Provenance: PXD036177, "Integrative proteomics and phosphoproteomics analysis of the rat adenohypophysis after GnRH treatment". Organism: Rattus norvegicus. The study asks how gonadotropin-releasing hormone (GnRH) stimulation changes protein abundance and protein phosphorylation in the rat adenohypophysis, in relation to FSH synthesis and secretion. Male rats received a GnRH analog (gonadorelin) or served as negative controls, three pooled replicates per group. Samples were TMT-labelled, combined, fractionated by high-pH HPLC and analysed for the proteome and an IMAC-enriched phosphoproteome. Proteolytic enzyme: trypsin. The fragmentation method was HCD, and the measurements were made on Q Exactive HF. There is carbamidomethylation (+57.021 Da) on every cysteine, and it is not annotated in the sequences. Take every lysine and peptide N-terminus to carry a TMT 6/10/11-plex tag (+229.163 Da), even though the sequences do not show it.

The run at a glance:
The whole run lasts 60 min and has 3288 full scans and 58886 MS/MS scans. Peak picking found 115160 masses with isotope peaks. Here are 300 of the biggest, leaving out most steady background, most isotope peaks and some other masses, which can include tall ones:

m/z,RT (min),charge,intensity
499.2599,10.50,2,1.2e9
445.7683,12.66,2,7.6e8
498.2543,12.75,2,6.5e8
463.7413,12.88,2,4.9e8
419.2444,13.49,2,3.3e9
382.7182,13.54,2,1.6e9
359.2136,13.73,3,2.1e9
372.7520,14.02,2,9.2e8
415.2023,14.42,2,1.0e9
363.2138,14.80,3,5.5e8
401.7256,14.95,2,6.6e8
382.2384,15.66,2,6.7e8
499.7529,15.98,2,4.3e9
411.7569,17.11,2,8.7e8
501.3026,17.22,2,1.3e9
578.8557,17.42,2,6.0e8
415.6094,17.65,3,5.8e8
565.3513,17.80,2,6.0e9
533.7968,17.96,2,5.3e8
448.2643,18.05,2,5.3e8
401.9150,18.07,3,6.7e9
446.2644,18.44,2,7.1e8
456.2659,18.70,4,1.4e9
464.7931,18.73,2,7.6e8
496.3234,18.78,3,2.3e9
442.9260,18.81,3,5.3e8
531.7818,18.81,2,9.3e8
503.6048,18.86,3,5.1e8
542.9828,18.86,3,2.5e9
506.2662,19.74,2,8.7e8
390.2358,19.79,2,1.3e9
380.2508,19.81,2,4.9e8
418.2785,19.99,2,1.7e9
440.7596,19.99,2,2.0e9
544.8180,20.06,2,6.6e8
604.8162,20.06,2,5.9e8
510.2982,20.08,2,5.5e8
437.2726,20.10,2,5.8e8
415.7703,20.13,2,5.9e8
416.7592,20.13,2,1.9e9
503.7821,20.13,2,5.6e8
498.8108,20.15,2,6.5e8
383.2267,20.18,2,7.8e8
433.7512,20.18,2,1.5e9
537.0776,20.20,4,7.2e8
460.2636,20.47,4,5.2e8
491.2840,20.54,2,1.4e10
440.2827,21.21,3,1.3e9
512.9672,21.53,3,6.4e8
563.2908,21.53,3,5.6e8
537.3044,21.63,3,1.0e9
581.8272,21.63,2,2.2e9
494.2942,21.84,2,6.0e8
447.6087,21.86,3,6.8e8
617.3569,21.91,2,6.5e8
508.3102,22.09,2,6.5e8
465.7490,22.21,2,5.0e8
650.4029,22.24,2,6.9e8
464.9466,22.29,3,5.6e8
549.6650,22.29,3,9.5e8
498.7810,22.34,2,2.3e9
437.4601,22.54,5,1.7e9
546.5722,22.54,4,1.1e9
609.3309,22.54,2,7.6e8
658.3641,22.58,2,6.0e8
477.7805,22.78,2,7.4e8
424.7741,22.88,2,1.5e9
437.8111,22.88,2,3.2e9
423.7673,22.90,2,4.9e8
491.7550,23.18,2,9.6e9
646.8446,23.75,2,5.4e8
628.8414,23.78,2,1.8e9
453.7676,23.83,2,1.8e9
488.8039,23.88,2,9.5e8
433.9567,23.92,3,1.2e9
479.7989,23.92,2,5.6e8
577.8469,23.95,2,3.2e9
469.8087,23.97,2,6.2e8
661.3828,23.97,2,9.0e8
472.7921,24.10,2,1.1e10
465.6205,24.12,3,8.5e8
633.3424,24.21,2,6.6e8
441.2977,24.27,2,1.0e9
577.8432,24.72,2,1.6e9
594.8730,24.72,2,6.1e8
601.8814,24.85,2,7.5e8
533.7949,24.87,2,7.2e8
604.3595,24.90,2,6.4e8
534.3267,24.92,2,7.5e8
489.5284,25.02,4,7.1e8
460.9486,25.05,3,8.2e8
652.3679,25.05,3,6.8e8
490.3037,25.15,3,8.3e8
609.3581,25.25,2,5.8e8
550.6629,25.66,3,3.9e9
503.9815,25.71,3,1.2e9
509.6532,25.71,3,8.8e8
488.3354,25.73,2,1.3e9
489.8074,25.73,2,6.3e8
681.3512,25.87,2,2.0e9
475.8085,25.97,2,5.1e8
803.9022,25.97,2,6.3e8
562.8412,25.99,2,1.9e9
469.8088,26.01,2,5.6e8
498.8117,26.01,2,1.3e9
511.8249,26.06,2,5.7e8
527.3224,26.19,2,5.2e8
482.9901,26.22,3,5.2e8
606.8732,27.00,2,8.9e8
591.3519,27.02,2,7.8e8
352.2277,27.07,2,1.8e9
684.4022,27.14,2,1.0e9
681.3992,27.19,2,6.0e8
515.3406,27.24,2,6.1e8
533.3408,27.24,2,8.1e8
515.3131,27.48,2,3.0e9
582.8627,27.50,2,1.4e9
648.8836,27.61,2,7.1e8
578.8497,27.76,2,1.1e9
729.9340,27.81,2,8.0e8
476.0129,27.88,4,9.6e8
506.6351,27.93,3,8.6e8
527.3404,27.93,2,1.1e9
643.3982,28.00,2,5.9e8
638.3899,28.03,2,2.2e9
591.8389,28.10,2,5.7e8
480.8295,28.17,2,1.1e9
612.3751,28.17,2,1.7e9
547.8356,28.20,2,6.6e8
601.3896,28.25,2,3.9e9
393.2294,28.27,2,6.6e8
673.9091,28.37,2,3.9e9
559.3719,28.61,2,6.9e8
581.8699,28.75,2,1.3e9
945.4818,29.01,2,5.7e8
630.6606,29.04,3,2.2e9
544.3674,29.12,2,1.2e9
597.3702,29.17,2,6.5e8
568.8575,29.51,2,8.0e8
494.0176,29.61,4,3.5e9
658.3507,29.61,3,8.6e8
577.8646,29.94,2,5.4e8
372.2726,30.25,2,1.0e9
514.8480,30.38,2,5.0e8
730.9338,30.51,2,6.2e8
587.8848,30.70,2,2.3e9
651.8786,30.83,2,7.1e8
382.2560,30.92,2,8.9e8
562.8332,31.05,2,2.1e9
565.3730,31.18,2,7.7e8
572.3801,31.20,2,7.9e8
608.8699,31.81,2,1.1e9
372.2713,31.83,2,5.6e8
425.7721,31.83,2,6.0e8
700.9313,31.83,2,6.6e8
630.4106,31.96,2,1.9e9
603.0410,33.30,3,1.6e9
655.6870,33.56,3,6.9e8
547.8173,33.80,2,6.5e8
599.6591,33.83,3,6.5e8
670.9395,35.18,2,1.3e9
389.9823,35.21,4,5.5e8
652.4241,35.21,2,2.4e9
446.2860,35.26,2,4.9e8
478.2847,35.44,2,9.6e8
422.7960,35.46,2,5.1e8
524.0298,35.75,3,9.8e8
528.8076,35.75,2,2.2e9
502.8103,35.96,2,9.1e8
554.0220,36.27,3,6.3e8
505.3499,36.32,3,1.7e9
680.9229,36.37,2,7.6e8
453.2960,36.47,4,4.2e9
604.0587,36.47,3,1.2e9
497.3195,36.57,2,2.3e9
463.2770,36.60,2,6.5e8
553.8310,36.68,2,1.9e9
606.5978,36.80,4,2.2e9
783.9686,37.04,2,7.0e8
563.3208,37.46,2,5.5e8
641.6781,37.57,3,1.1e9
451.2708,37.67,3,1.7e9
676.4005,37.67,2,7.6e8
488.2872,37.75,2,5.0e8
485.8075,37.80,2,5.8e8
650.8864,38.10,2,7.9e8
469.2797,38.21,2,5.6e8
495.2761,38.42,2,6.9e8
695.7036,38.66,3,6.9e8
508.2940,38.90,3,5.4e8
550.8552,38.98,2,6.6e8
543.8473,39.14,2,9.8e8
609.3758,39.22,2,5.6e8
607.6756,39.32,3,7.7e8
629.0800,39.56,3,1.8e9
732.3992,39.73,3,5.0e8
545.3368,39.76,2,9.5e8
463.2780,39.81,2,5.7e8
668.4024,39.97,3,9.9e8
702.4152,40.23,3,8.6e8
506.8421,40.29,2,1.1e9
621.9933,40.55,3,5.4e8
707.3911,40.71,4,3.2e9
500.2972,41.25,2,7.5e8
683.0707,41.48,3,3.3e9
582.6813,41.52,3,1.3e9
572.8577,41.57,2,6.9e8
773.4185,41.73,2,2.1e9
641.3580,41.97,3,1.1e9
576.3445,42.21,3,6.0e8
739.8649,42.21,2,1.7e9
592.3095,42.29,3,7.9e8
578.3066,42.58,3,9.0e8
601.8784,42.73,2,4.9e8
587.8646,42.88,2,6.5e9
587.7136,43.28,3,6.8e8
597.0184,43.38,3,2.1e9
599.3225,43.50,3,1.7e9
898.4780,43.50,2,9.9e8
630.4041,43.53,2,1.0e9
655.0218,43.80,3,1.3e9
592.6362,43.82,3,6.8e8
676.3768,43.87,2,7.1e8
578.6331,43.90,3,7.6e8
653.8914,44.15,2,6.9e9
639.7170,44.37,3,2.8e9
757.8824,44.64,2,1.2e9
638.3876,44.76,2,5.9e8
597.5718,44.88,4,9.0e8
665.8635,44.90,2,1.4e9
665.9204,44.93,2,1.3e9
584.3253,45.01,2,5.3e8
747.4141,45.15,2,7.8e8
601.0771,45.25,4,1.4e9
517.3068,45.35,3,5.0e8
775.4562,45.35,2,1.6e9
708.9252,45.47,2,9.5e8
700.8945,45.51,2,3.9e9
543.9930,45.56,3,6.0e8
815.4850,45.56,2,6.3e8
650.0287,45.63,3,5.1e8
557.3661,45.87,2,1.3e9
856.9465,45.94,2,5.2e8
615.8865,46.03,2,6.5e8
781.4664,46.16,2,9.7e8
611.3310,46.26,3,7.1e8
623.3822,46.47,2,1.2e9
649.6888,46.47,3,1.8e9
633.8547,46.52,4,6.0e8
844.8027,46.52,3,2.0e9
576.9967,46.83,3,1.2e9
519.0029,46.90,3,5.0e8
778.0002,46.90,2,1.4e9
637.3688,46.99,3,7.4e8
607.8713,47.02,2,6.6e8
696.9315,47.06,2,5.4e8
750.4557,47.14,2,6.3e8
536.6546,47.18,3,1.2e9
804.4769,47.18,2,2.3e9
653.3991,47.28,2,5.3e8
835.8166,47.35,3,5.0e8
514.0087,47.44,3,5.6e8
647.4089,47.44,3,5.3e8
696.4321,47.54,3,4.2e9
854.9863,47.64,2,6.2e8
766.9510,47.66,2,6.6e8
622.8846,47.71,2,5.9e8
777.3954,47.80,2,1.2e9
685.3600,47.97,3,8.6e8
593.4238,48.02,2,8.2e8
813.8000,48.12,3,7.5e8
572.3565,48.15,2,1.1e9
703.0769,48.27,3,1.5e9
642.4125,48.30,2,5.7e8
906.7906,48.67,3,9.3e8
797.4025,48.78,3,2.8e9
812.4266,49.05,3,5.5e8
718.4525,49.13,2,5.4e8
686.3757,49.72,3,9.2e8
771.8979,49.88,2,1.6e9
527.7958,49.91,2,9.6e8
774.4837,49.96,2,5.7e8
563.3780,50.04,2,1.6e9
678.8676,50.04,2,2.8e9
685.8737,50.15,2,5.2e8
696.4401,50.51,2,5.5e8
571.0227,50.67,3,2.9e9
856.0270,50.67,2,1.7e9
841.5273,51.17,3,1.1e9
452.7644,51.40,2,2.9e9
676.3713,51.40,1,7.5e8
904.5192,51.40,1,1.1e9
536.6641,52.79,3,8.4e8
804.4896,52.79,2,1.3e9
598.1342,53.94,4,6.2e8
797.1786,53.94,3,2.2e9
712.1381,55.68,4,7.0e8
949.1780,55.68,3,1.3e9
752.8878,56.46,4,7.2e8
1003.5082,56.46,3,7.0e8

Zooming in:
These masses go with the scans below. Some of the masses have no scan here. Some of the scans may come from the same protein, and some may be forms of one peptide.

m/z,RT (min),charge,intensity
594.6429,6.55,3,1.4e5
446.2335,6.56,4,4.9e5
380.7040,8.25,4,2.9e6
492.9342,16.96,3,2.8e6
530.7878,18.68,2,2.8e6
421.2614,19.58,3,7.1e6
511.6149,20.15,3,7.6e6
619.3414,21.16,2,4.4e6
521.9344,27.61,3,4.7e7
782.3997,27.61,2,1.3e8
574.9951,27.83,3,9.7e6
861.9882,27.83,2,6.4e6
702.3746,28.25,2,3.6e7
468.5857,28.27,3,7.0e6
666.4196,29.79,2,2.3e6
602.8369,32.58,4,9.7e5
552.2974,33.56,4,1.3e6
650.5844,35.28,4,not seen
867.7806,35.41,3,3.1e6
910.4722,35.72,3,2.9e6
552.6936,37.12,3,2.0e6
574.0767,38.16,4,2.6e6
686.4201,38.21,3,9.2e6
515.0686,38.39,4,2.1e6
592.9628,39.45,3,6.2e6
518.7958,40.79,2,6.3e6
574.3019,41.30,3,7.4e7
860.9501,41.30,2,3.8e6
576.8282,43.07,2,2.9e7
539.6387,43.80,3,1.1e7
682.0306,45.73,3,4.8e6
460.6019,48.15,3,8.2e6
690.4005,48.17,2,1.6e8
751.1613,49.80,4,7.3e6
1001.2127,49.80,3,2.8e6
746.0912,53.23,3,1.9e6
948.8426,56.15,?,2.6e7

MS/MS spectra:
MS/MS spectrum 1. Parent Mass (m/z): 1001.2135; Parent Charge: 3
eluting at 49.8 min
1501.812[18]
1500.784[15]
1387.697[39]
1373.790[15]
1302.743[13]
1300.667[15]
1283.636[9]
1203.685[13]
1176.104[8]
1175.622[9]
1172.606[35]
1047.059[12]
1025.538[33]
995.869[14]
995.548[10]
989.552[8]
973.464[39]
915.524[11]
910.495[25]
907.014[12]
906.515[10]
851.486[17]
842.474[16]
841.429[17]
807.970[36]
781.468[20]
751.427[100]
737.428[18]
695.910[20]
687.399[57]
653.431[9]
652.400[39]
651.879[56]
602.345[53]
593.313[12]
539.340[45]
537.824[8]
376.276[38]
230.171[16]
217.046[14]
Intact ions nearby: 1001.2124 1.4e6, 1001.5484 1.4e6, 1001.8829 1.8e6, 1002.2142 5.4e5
Interpretation: KEVMQEVAQLSQFDEELYK 99%
Ions assigned: 376.276: y1, 539.340: y2, 781.468: y4, 1025.538: y6, 1172.606: y7, 1300.667: y8, 1387.697: y9, 1500.784: y10, 537.824: b5++, 1203.685: b6, 602.345: b6++, 1302.743: b7, 651.879: b7++, 1373.790: b8, 687.399: b8++, 751.427: b9++, 807.970: b10++, 851.486: b11++, 915.524: b12++, 1283.636: y8-NH3, 841.429: y12-H2O++, 842.474: b11-H2O++, 906.515: b12-H2O++, 230.171: whole tag, 907.014: b12-H2O++ iso1

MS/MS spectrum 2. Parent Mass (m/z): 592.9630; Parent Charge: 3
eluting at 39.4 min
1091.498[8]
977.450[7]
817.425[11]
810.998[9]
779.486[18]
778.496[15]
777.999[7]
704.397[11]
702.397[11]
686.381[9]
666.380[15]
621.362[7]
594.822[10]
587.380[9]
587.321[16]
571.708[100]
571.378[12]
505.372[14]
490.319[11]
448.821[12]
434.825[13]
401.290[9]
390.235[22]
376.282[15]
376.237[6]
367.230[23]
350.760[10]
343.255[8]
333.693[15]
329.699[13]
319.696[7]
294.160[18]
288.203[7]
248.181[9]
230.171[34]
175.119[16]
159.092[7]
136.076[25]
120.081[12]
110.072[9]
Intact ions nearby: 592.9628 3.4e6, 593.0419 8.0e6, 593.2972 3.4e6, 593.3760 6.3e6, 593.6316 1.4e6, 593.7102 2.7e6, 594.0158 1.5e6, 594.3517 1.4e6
Interpretation: HYGVNCDDWLLR 99%
Ions assigned: 175.119: y1, 288.203: y2, 401.290: y3, 702.397: y5, 817.425: y6, 977.450: y7, 1091.498: y8, 367.230: b1, 587.321: b3, 294.160: b3++, 686.381: b4, 110.072: immonium H, 136.076: immonium Y, 159.092: immonium W, 230.171: whole tag

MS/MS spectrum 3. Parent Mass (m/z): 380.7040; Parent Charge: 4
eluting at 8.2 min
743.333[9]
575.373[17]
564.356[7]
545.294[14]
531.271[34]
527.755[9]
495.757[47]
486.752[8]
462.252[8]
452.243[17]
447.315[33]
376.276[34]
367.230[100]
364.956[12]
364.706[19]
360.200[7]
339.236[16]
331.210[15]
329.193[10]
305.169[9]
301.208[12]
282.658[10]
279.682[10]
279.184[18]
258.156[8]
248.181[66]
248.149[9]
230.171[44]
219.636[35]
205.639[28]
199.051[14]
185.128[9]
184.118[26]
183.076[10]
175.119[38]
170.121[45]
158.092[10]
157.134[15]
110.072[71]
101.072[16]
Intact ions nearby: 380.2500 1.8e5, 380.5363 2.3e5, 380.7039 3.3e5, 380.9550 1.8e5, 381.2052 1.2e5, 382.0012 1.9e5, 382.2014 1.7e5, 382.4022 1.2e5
Interpretation: unassigned

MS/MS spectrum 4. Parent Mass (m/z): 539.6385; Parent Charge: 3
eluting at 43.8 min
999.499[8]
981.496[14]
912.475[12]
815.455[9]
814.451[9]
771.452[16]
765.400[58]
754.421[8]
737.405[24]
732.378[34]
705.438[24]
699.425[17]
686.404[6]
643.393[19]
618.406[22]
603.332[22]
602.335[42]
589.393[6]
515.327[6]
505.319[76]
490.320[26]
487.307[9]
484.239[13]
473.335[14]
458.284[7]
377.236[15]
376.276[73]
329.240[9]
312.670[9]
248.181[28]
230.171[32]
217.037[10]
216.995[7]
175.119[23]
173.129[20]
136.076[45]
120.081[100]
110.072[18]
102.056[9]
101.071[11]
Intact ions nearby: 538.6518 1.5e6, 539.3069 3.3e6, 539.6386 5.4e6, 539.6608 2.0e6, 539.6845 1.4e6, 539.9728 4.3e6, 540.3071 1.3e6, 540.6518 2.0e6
Interpretation: VESGYFSLEK 99%
Ions assigned: 376.276: y1, 505.319: y2, 618.406: y3, 705.438: y4, 329.240: b1, 458.284: b2, 602.335: b4, 765.400: b5, 912.475: b6, 999.499: b7, 487.307: y2-H2O, 981.496: b7-H2O, 737.405: a5, 102.056: immonium E, 120.081: immonium F, 136.076: immonium Y, 230.171: whole tag

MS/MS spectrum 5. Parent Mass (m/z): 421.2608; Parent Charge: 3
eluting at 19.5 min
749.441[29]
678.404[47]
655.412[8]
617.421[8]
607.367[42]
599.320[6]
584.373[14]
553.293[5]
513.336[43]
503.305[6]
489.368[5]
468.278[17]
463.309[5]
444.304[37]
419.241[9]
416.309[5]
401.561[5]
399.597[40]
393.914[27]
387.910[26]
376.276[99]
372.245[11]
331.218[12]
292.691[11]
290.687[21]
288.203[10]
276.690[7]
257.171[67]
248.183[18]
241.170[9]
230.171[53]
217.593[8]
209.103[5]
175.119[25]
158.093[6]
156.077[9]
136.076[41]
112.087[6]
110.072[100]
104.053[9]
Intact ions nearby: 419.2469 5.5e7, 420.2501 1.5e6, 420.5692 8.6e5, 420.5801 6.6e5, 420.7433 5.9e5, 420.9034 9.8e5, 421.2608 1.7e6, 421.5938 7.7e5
Interpretation: TIYAAHK 99%
Ions assigned: 376.276: y1, 513.336: y2, 257.171: y2++, 584.373: y3, 292.691: y3++, 655.412: y4, 331.218: b1, 444.304: b2, 607.367: b3, 678.404: b4, 749.441: b5, 416.309: a2, 209.103: int AH, 110.072: immonium H, 136.076: immonium Y, 230.171: whole tag

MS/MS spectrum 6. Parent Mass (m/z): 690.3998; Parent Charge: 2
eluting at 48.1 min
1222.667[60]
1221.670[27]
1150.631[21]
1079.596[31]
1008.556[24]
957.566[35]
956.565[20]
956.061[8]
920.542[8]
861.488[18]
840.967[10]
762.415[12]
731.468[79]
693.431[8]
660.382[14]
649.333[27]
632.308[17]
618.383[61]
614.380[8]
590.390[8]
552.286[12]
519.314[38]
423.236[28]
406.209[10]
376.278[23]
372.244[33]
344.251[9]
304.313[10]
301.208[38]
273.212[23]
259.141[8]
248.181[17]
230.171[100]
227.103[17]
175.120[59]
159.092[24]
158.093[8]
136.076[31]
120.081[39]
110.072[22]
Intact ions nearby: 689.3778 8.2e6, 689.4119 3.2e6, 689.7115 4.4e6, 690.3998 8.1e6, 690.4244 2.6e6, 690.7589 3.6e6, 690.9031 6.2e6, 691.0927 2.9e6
Interpretation: AAFVLPEFTR 99%
Ions assigned: 175.120: y1, 423.236: y3, 552.286: y4, 649.333: y5, 762.415: y6, 861.488: y7, 1008.556: y8, 1079.596: y9, 301.208: b1, 372.244: b2, 519.314: b3, 618.383: b4, 731.468: b5, 957.566: b7, 158.093: y1-NH3, 259.141: y2-NH3, 406.209: y3-NH3, 632.308: y5-NH3, 273.212: a1, 344.251: a2, 590.390: a4, 227.103: int PE, 120.081: immonium F, 230.171: whole tag

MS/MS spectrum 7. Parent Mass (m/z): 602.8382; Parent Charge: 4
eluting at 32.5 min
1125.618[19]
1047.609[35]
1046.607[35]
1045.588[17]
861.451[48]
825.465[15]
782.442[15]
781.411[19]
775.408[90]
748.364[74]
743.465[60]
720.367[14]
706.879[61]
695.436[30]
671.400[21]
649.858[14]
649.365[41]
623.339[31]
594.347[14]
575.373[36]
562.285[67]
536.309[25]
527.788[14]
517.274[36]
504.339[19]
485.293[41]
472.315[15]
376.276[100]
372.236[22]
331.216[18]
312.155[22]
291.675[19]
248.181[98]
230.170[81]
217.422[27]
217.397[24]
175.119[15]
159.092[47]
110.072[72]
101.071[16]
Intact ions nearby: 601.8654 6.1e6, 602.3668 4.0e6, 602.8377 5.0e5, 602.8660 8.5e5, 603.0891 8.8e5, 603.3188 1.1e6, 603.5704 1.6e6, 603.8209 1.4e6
Interpretation: TPGPLSSQGAPVDTQPAAQK 90%
Ions assigned: 376.276: y1, 504.339: y2, 575.373: y3, 743.465: y5, 372.236: y5++, 331.216: b1, 485.293: b3, 695.436: b5, 1125.618: b10, 312.155: int PVD, 101.071: immonium Q, 230.170: whole tag

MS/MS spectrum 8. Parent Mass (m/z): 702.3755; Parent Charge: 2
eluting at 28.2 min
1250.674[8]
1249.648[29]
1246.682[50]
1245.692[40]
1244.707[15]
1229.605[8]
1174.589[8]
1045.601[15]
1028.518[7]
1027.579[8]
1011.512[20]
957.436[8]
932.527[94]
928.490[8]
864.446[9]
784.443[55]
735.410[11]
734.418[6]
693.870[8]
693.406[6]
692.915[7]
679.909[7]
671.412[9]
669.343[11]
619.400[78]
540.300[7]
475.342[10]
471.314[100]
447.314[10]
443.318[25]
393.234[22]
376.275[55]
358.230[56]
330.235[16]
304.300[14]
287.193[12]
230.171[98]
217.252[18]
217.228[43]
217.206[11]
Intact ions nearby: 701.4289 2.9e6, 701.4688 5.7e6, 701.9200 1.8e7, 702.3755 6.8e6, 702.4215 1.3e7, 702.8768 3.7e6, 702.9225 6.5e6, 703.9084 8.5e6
Interpretation: YFECQAK 99%
Ions assigned: 376.275: y1, 447.314: y2, 735.410: y4, 864.446: y5, 1011.512: y6, 393.234: b1, 540.300: b2, 669.343: b3, 957.436: b5, 693.870: precursor-NH3++, 230.171: whole tag
Probable second peptide in the scan: GALPTDGSVK (2+), giving 358.230: b2, 471.314: b3, 475.342: y2, 619.400: y4, 784.443: b6, 928.490: b8, 932.527: y7

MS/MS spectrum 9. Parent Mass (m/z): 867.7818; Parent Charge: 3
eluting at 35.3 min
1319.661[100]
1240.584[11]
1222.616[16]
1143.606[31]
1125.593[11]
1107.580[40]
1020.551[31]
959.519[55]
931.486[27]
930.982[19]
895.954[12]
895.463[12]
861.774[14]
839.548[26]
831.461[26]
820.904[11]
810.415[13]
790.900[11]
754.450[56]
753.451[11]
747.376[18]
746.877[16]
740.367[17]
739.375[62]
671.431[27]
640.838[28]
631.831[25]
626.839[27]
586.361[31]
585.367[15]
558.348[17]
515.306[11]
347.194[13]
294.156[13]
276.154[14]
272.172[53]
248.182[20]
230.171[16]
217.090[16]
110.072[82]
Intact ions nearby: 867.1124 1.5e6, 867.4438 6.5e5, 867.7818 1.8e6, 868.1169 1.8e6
Interpretation: GALSLCQPSHPDSPLAPGPSEPR isolated at M+2 99%
Ions assigned: 272.172: y2, 739.375: y7, 810.415: y8, 1020.551: y10, 1107.580: y11, 1222.616: y12, 1319.661: y13, 820.904: y16++, 558.348: b4, 671.431: b5, 831.461: b6, 959.519: b7, 1143.606: b9, 640.838: b10++, 746.877: b12++, 895.463: b15++, 930.982: b16++, 1125.593: b9-H2O, 631.831: b10-H2O++, 110.072: immonium H, 230.171: whole tag, 747.376: b12++ iso1, 931.486: b16++ iso1

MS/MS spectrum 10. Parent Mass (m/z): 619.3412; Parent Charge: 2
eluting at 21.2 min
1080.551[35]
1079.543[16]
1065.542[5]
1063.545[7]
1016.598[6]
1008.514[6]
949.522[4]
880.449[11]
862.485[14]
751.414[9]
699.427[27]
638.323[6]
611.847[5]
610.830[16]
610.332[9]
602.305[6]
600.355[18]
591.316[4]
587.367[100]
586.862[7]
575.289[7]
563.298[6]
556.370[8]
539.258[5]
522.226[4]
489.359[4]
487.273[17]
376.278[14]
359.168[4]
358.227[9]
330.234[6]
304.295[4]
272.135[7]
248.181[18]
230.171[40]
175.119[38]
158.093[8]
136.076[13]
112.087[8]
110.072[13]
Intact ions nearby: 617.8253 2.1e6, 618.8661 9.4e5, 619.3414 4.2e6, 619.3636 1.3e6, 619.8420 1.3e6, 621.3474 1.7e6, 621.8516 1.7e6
Interpretation: QELVYSNR 99%
Ions assigned: 175.119: y1, 539.258: y4, 638.323: y5, 751.414: y6, 880.449: y7, 358.227: b1, 487.273: b2, 600.355: b3, 699.427: b4, 862.485: b5, 949.522: b6, 1063.545: b7, 158.093: y1-NH3, 272.135: y2-NH3, 359.168: y3-NH3, 522.226: y4-NH3, 330.234: a1, 610.332: precursor-H2O++, 610.830: precursor-NH3++, 112.087: immonium R-NH3, 136.076: immonium Y, 230.171: whole tag

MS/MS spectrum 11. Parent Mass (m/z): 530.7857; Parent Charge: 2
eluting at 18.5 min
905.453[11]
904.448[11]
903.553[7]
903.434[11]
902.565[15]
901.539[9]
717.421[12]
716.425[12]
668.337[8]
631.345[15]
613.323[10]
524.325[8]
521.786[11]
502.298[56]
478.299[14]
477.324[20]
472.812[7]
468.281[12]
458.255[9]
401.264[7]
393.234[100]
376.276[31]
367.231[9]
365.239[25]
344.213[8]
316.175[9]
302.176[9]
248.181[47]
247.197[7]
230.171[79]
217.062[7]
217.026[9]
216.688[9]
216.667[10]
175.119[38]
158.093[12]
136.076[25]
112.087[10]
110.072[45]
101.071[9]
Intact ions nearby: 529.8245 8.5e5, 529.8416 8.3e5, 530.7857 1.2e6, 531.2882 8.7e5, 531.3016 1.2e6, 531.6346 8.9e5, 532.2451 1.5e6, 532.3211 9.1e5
Interpretation: YYGVSSR 85%; alternatively something unlisted 15%
Ions assigned: 175.119: y1, 668.337: y6, 393.234: b1, 613.323: b3, 158.093: y1-NH3, 365.239: a1, 521.786: precursor-H2O++, 112.087: immonium R-NH3, 136.076: immonium Y, 230.171: whole tag

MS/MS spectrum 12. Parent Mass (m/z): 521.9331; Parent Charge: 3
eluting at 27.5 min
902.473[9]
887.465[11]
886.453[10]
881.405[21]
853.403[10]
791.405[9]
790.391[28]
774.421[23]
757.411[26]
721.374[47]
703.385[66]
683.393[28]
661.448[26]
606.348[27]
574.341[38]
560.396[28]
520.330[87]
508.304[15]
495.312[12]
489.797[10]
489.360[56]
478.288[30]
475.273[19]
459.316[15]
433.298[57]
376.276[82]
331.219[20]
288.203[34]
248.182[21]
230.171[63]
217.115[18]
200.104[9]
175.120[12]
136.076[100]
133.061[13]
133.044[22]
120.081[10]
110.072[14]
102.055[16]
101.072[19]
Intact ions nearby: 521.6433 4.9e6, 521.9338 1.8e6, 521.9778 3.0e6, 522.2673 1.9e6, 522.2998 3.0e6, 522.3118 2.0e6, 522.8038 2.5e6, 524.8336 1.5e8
Interpretation: TFQDCYSGK 99%
Ions assigned: 376.276: y1, 433.298: y2, 520.330: y3, 683.393: y4, 331.219: b1, 478.288: b2, 606.348: b3, 721.374: b4, 881.405: b5, 101.072: immonium Q, 120.081: immonium F, 133.044: immonium C(cam), 136.076: immonium Y, 230.171: whole tag

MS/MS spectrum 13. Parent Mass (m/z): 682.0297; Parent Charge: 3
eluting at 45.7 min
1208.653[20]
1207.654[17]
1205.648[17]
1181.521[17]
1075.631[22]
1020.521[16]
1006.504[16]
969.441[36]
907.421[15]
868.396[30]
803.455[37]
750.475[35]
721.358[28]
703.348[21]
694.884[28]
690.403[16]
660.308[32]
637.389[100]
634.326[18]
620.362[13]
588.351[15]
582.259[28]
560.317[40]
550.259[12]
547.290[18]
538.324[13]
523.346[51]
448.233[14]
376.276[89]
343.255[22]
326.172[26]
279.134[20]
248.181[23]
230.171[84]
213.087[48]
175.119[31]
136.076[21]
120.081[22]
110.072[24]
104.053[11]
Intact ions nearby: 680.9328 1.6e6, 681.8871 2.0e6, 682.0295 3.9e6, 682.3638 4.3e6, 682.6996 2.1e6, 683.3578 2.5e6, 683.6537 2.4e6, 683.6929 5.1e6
Interpretation: STESSM[+15.9949]TPDLLNFK 99%
Ions assigned: 376.276: y1, 523.346: y2, 637.389: y3, 750.475: y4, 1075.631: y7, 538.324: y7++, 547.290: b3, 634.326: b4, 721.358: b5, 868.396: b6, 969.441: b7, 1181.521: b9, 620.362: y3-NH3, 703.348: b5-H2O, 213.087: int PD, 326.172: int PDL, 104.053: immonium M, 120.081: immonium F, 230.171: whole tag

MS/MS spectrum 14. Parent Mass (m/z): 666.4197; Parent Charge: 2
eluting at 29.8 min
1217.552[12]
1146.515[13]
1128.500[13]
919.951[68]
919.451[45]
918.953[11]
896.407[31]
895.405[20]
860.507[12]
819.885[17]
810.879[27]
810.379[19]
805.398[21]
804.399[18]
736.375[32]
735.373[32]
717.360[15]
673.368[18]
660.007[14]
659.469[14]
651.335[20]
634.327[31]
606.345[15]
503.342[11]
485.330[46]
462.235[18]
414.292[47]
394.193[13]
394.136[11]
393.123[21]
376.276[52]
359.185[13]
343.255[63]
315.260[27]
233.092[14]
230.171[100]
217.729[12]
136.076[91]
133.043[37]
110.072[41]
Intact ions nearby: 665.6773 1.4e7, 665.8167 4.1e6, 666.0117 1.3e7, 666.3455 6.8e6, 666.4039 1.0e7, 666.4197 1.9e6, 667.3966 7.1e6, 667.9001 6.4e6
Interpretation: unassigned

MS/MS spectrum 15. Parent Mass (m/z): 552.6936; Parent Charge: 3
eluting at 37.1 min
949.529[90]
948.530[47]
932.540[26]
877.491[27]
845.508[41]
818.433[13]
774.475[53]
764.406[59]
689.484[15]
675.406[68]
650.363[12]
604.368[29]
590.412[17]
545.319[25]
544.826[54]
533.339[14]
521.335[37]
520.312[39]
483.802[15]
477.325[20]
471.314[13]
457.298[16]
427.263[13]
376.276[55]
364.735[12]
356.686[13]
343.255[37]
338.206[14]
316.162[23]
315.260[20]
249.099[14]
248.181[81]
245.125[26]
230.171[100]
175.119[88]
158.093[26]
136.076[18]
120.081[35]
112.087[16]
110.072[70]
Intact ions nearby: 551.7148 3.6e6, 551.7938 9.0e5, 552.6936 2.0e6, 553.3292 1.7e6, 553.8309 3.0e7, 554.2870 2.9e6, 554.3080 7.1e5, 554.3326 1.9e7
Interpretation: RLQEPIVLTK isolated at M+1 70%; alternatively something unlisted 30%
Ions assigned: 376.276: y1, 477.325: y2, 590.412: y3, 689.484: y4, 427.263: b5++, 483.802: b6++, 533.339: b7++, 112.087: immonium R-NH3, 230.171: whole tag

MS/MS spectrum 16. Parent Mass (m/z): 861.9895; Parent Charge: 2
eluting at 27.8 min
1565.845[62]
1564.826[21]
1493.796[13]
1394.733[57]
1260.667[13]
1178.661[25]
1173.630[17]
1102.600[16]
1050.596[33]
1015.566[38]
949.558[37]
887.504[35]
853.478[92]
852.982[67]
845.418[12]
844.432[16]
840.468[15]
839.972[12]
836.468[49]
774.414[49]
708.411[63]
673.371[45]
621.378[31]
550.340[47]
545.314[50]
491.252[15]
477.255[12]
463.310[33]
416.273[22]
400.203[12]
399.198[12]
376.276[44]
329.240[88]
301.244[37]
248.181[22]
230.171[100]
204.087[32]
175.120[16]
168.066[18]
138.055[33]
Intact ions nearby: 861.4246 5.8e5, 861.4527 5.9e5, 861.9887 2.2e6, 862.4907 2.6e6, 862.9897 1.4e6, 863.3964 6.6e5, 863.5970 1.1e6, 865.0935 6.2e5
Interpretation: VSEQTLQSASSK 99%
Ions assigned: 376.276: y1, 463.310: y2, 550.340: y3, 621.378: y4, 708.411: y5, 836.468: y6, 949.558: y7, 1050.596: y8, 1178.661: y9, 1394.733: y11, 329.240: b1, 416.273: b2, 545.314: b3, 673.371: b4, 774.414: b5, 887.504: b6, 1015.566: b7, 1102.600: b8, 1173.630: b9, 1260.667: b10, 301.244: a1, 852.982: precursor-H2O++, 853.478: precursor-NH3++, 230.171: whole tag

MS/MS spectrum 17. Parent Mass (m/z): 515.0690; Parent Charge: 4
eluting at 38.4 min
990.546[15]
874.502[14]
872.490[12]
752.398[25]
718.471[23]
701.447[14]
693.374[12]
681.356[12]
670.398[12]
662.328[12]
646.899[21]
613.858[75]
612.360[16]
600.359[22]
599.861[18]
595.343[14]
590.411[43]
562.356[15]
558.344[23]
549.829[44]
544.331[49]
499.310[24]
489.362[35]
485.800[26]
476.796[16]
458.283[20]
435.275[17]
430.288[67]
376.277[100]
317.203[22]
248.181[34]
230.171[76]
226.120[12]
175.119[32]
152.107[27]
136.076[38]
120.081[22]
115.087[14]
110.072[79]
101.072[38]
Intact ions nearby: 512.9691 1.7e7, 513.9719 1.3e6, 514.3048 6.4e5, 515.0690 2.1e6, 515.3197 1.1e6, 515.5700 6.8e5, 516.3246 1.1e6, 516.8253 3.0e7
Interpretation: RQELITQQIQTLK 99%
Ions assigned: 376.277: y1, 489.362: y2, 590.411: y3, 718.471: y4, 435.275: b5++, 485.800: b6++, 549.829: b7++, 613.858: b8++, 670.398: b9++, 701.447: y4-NH3, 476.796: b6-H2O++, 101.072: immonium Q, 230.171: whole tag

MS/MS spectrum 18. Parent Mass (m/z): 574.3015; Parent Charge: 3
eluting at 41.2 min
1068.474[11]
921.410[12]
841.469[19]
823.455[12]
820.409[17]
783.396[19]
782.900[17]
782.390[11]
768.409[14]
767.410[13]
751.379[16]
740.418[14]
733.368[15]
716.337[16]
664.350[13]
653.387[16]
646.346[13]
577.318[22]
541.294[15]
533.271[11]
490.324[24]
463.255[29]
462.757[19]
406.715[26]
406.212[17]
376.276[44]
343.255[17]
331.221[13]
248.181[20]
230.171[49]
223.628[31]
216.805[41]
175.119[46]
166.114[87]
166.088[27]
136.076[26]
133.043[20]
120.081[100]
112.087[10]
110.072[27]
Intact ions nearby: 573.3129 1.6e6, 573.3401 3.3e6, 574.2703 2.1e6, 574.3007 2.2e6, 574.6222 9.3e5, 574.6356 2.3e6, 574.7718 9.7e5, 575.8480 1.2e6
Interpretation: LFYSTFATDDRR 99%
Ions assigned: 175.119: y1, 331.221: y2, 166.114: y2++, 223.628: y3++, 343.255: b1, 490.324: b2, 653.387: b3, 740.418: b4, 841.469: b5, 716.337: y6-NH3, 823.455: b5-H2O, 112.087: immonium R-NH3, 120.081: immonium F, 136.076: immonium Y, 230.171: whole tag
Probable second peptide in the scan: SHSIFDCLESAAR (3+), giving 533.271: y5, 541.294: b3, 921.410: y8, 1068.474: y9

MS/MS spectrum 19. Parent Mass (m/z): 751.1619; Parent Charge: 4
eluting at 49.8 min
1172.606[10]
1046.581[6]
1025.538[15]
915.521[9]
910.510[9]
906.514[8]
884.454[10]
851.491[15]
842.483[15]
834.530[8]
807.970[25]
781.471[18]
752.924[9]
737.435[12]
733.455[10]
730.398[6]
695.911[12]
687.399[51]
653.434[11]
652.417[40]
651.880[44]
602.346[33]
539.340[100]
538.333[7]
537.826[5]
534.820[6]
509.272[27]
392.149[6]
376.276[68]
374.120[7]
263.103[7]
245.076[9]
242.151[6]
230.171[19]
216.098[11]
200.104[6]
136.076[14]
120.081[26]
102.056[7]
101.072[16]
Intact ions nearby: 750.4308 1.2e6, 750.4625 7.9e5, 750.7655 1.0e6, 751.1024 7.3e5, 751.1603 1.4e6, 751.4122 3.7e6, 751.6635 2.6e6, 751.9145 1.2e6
The same neutral mass as scan 1, in a different charge state and at about the same time. Recurring here: scan 1's b10++, b11++, b12++, y1, y2, y4, y6 and y7.
Interpretation: KEVMQEVAQLSQFDEELYK 99%
Ions assigned: 376.276: y1, 539.340: y2, 781.471: y4, 910.510: y5, 1025.538: y6, 1172.606: y7, 537.826: b5++, 602.346: b6++, 651.880: b7++, 687.399: b8++, 807.970: b10++, 851.491: b11++, 915.521: b12++, 842.483: b11-H2O++, 906.514: b12-H2O++, 200.104: int AQ, 216.098: int SQ, 242.151: int QL, 245.076: int DE, 263.103: int FD, 374.120: int DEE, 392.149: int FDE, 101.072: immonium Q, 102.056: immonium E, 120.081: immonium F, 136.076: immonium Y, 230.171: whole tag

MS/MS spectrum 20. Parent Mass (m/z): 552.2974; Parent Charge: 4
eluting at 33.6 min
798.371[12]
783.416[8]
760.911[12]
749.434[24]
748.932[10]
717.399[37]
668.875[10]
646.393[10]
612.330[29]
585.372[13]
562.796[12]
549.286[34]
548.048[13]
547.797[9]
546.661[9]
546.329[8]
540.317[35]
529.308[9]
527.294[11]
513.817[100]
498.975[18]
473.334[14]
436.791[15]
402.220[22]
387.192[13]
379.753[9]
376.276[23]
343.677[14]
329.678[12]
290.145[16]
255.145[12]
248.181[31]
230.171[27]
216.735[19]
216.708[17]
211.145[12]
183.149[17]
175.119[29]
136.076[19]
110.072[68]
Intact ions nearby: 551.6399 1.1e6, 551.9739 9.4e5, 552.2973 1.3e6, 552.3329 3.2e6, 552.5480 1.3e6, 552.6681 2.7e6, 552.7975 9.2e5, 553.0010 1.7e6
Interpretation: GDFHSPIVLGRPPNAEDR 99%
Ions assigned: 175.119: y1, 290.145: y2, 798.371: y7, 562.796: y10++, 612.330: y11++, 668.875: y12++, 717.399: y13++, 760.911: y14++, 402.220: b2, 549.286: b3, 343.677: b4++, 387.192: b5++, 547.797: precursor-H2O++++, 183.149: int PI-CO, 211.145: int PI, 110.072: immonium H, 230.171: whole tag, 548.048: precursor-H2O++++ iso1

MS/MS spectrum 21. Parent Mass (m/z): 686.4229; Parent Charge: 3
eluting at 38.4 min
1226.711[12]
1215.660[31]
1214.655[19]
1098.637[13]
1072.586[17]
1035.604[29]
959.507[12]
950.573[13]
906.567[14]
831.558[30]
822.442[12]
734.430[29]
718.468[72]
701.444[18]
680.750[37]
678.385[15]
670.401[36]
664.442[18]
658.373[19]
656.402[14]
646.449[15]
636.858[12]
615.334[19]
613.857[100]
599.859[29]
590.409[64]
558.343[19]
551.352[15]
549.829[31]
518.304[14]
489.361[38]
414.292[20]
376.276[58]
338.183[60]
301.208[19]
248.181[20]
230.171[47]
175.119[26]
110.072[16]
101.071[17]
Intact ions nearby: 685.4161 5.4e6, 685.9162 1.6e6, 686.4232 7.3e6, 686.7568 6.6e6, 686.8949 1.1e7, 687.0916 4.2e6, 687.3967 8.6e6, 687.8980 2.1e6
The same neutral mass as scan 17, in a different charge state and at about the same time. Recurring here: that scan's b7++, b8++, b9++, y1, y2, y3 and y4.
Interpretation: RQELITQQIQTLK 99%
Ions assigned: 376.276: y1, 489.361: y2, 590.409: y3, 718.468: y4, 831.558: y5, 549.829: b7++, 1226.711: b8, 613.857: b8++, 670.401: b9++, 734.430: b10++, 701.444: y4-NH3, 680.750: precursor-NH3+++, 101.071: immonium Q, 230.171: whole tag

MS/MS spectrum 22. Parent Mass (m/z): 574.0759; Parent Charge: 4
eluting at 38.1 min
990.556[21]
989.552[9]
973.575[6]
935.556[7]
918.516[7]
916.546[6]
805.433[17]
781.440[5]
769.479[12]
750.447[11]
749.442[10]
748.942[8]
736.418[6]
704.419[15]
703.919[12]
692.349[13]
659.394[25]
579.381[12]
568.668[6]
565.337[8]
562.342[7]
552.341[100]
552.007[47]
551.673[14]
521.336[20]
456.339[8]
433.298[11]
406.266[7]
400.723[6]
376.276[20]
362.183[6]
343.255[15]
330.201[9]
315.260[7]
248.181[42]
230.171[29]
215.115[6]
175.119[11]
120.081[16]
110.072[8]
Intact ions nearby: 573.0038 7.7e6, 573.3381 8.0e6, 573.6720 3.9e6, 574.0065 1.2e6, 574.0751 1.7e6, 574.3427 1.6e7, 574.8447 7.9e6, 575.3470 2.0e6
Interpretation: HVLPTSAPDVTSSLPEGK 90%
Ions assigned: 376.276: y1, 433.298: y2, 562.342: y3, 659.394: y4, 330.201: y4++, 579.381: b3, 935.556: b7, 110.072: immonium H, 230.171: whole tag

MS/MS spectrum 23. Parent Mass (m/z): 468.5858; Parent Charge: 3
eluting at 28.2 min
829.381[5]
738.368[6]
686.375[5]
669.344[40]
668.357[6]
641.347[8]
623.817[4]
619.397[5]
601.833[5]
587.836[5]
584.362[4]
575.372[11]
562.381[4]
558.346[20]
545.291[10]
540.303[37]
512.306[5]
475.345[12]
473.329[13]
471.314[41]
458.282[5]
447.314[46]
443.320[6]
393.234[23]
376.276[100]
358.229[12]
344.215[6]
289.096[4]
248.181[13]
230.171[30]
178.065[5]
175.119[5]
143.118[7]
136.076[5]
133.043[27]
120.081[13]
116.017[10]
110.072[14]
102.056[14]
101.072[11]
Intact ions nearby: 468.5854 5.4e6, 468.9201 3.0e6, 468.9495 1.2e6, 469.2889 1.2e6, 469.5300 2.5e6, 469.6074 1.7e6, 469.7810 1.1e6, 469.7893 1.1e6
The same neutral mass as scan 8, at another charge and at about the same time. Recurring here: that scan's b1, b2, b3, y1 and y2.
Interpretation: YFECQAK 99%
Ions assigned: 376.276: y1, 447.314: y2, 575.372: y3, 393.234: b1, 540.303: b2, 669.344: b3, 829.381: b4, 558.346: y3-NH3, 512.306: a2, 641.347: a3, 289.096: int CQ, 101.072: immonium Q, 102.056: immonium E, 120.081: immonium F, 133.043: immonium C(cam), 136.076: immonium Y, 230.171: whole tag

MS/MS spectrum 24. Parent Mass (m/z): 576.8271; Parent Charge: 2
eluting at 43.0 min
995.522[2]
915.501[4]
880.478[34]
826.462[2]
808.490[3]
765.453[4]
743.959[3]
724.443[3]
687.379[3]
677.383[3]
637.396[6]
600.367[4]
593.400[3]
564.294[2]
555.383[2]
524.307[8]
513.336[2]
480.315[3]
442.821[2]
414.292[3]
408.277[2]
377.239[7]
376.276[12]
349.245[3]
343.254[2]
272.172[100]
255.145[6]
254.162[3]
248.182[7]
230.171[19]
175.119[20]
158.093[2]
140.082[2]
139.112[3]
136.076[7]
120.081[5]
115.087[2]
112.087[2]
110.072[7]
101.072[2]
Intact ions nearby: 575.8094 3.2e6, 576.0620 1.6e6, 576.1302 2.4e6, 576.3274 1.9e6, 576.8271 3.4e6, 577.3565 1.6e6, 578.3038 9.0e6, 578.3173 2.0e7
Interpretation: unassigned

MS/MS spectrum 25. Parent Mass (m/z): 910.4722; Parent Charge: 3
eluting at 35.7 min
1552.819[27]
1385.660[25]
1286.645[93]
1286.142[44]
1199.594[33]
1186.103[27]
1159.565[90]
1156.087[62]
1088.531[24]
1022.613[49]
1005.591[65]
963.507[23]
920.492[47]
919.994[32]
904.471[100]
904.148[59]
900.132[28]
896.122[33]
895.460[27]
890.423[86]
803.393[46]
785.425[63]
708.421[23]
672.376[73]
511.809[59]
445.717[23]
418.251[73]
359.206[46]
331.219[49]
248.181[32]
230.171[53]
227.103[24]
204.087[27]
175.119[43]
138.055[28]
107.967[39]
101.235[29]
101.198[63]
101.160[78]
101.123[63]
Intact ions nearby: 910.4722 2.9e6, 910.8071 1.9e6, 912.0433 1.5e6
Interpretation: TSPCQSPTAPEYSAPSLPIRPSR isolated at M+1 90%
Ions assigned: 175.119: y1, 359.206: y3, 1022.613: y9, 511.809: y9++, 672.376: y12++, 785.425: y14++, 919.994: y17++, 963.507: y18++, 1156.087: y21++, 1199.594: y22++, 331.219: b1, 418.251: b2, 803.393: b5, 890.423: b6, 1088.531: b8, 1159.565: b9, 1385.660: b11, 708.421: y6-NH3, 1005.591: y9-NH3, 1552.819: y14-NH3, 227.103: int PE, 230.171: whole tag, 920.492: y17++ iso1

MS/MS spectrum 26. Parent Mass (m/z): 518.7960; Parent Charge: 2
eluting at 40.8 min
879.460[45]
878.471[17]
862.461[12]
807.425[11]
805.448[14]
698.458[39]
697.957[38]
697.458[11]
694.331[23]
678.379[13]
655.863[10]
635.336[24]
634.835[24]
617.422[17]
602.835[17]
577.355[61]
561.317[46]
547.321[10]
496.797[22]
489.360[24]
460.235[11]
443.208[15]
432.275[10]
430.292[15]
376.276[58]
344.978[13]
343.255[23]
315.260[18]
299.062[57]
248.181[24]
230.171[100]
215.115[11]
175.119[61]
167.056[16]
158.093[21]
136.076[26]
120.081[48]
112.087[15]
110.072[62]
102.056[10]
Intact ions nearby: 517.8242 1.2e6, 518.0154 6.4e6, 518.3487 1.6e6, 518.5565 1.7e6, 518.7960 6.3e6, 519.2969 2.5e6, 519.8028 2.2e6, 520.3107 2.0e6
Interpretation: LSFPMGR 99%
Ions assigned: 175.119: y1, 460.235: y4, 694.331: y6, 343.255: b1, 430.292: b2, 577.355: b3, 805.448: b5, 862.461: b6, 158.093: y1-NH3, 215.115: y2-NH3, 443.208: y4-NH3, 315.260: a1, 112.087: immonium R-NH3, 120.081: immonium F, 230.171: whole tag

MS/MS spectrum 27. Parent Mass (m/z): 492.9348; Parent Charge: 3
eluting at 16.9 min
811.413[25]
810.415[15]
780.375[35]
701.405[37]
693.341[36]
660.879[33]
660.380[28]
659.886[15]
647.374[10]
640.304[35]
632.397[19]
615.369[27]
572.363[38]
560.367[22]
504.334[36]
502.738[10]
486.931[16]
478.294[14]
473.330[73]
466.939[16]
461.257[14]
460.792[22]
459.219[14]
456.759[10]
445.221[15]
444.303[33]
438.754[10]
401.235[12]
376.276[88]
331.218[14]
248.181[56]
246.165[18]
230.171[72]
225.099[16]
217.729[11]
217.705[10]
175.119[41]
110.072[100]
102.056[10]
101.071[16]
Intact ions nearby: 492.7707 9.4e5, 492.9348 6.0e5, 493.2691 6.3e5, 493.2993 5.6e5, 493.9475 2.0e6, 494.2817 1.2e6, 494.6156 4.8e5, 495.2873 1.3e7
Interpretation: FNSDSHSPK 99%
Ions assigned: 376.276: y1, 473.330: y2, 560.367: y3, 693.341: b4, 780.375: b5, 459.219: b6++, 502.738: b7++, 486.931: precursor-H2O+++, 110.072: immonium H, 230.171: whole tag

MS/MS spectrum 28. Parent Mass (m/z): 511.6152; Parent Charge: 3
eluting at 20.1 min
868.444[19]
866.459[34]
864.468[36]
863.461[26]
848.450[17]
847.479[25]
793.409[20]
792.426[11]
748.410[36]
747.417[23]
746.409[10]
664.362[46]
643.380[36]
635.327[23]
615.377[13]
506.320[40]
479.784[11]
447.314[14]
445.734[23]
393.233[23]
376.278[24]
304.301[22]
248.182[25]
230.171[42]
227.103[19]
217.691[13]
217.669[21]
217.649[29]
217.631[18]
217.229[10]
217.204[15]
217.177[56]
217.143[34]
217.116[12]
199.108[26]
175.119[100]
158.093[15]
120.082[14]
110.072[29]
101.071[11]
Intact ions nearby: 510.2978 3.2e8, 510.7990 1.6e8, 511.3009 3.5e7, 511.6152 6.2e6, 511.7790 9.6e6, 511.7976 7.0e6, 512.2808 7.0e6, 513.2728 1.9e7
Interpretation: YIHPEGCAK 99%
Ions assigned: 376.278: y1, 447.314: y2, 664.362: y4, 793.409: y5, 445.734: y6++, 393.233: b1, 506.320: b2, 643.380: b3, 615.377: a3, 110.072: immonium H, 230.171: whole tag

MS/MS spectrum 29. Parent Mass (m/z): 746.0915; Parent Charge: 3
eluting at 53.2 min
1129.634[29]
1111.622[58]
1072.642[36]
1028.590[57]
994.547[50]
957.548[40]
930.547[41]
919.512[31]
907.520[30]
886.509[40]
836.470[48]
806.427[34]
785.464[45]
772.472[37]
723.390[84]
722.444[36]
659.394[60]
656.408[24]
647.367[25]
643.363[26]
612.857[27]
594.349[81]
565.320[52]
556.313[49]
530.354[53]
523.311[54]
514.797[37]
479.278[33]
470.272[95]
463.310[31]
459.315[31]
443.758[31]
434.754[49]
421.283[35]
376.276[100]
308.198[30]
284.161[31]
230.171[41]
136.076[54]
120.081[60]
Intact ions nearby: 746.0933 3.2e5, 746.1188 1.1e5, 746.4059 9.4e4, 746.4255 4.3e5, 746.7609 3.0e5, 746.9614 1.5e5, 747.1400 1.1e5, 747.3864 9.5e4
Interpretation: LLAEETAATISAIEAM[+15.9949]K 99%
Ions assigned: 376.276: y1, 523.311: y2, 594.349: y3, 723.390: y4, 836.470: y5, 907.520: y6, 994.547: y7, 785.464: b5, 886.509: b6, 957.548: b7, 1028.590: b8, 1129.634: b9, 459.315: y2-CH4SO, 530.354: y3-CH4SO, 659.394: y4-CH4SO, 930.547: y7-CH4SO, 1111.622: b9-H2O, 230.171: whole tag

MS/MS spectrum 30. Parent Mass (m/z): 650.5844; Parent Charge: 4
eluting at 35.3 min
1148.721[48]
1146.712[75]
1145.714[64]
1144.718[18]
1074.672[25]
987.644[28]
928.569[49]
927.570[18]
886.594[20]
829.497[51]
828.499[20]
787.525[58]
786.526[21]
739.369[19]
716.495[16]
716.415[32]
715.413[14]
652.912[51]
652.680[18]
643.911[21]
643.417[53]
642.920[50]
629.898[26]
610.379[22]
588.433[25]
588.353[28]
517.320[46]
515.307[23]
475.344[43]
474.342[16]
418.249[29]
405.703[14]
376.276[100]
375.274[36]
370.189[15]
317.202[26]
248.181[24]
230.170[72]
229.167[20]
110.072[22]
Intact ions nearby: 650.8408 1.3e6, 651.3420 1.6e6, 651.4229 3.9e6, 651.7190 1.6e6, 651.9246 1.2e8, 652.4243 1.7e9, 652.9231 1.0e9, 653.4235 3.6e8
Interpretation: GALSLCQPSHPDSPLAPGPSEPR 60%; alternatively TDDTSGEDNDEKEAVASK isolated at M+1 5%; alternatively something unlisted 35%
Ions assigned for the leading candidate: 739.369: y7, 370.189: y7++, 405.703: y8++, 110.072: immonium H, 230.170: whole tag

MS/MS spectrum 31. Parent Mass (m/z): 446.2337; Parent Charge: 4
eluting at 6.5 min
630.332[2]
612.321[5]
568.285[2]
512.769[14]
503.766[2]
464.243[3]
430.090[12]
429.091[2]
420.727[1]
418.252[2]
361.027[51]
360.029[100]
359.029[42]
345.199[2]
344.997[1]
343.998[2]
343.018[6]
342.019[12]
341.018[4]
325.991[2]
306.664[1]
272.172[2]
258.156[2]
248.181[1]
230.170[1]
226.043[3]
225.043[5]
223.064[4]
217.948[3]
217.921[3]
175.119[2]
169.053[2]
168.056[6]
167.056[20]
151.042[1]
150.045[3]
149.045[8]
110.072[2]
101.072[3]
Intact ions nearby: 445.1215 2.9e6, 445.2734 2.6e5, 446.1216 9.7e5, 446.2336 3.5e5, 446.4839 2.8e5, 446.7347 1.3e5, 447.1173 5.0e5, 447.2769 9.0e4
Interpretation: DTPSQPSSTSHRPR 90%
Ions assigned: 175.119: y1, 272.172: y2, 420.727: y7++, 464.243: y8++, 512.769: y9++, 345.199: b1, 630.332: b4, 503.766: y9-H2O++, 568.285: y10-NH3++, 612.321: b4-H2O, 418.252: a2, 101.072: immonium Q, 110.072: immonium H, 230.170: whole tag

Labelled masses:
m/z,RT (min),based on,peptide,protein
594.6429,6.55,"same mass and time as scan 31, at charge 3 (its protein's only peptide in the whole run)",DTPSQPSSTSHRPR,Wdfy3 (rests on one peptide)
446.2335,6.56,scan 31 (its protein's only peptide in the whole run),DTPSQPSSTSHRPR,Wdfy3 (rests on one peptide)
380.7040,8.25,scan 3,unassigned,-
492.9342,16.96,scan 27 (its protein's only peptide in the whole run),FNSDSHSPK,Arhgap12 (rests on one peptide)
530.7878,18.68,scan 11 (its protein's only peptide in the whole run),YYGVSSR,Bsn (rests on one peptide)
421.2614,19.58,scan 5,TIYAAHK,Synj1
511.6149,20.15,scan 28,YIHPEGCAK,Mprip
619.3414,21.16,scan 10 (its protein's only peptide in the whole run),QELVYSNR,Optn (rests on one peptide)
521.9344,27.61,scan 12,TFQDCYSGK,Echs1
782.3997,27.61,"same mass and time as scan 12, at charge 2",TFQDCYSGK,Echs1
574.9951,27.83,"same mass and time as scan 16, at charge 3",VSEQTLQSASSK,Synj1
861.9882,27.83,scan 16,VSEQTLQSASSK,Synj1
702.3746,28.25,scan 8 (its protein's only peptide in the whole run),YFECQAK,Tbcb (rests on one peptide)
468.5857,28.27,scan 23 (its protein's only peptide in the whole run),YFECQAK,Tbcb (rests on one peptide)
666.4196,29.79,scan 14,unassigned,-
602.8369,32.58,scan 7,TPGPLSSQGAPVDTQPAAQK,Synj1
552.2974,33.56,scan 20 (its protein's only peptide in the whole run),GDFHSPIVLGRPPNAEDR,Mef2a (rests on one peptide)
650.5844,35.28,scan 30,GALSLCQPSHPDSPLAPGPSEPR (uncertain),"Mprip, if the peptide is right"
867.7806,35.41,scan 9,GALSLCQPSHPDSPLAPGPSEPR isolated at M+2,Mprip
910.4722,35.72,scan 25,TSPCQSPTAPEYSAPSLPIRPSR isolated at M+1,Synj1
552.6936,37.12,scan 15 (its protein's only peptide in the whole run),RLQEPIVLTK isolated at M+1 (uncertain),"Arhgap12, if the peptide is right (rests on one peptide)"
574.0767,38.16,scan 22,HVLPTSAPDVTSSLPEGK,Mprip
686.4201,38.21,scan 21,RQELITQQIQTLK,Mprip
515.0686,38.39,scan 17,RQELITQQIQTLK,Mprip
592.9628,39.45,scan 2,HYGVNCDDWLLR,Synj1
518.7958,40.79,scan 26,LSFPMGR,Synj1
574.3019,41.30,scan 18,LFYSTFATDDRR,Echs1
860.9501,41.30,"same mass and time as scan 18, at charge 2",LFYSTFATDDRR,Echs1
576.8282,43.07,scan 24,unassigned,-
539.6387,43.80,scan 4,VESGYFSLEK,Mprip
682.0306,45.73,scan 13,STESSM[+15.9949]TPDLLNFK,Mprip
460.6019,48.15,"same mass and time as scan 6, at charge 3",AAFVLPEFTR,Srm
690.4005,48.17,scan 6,AAFVLPEFTR,Srm
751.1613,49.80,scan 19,KEVMQEVAQLSQFDEELYK,Sars1
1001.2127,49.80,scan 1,KEVMQEVAQLSQFDEELYK,Sars1
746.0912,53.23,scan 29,LLAEETAATISAIEAM[+15.9949]K,Mprip
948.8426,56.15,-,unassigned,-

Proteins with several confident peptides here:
- Scans 2, 5, 7, 16, 25 and 26: 6 peptides of Synaptojanin-1 (Synj1, Q62910). These scans cover residues 170-181, 191-197, 504-515, 711-717, 1048-1070 and 1075-1094 of its 1574 residues.
- Scans 4, 9, 13, 17, 21, 22, 28 and 29: 7 peptides of Myosin phosphatase Rho interacting protein (Mprip, A0A0G2JUR5). These scans cover residues 269-278, 499-512, 603-620, 874-886, 1331-1339, 2032-2054 and 2150-2166 of its 2428 residues. Scan 30 may belong here too.
- Scans 12 and 18: 2 peptides of Enoyl-CoA hydratase, mitochondrial (Echs1, P14604). These scans cover residues 107-115 and 262-273 of its 290 residues.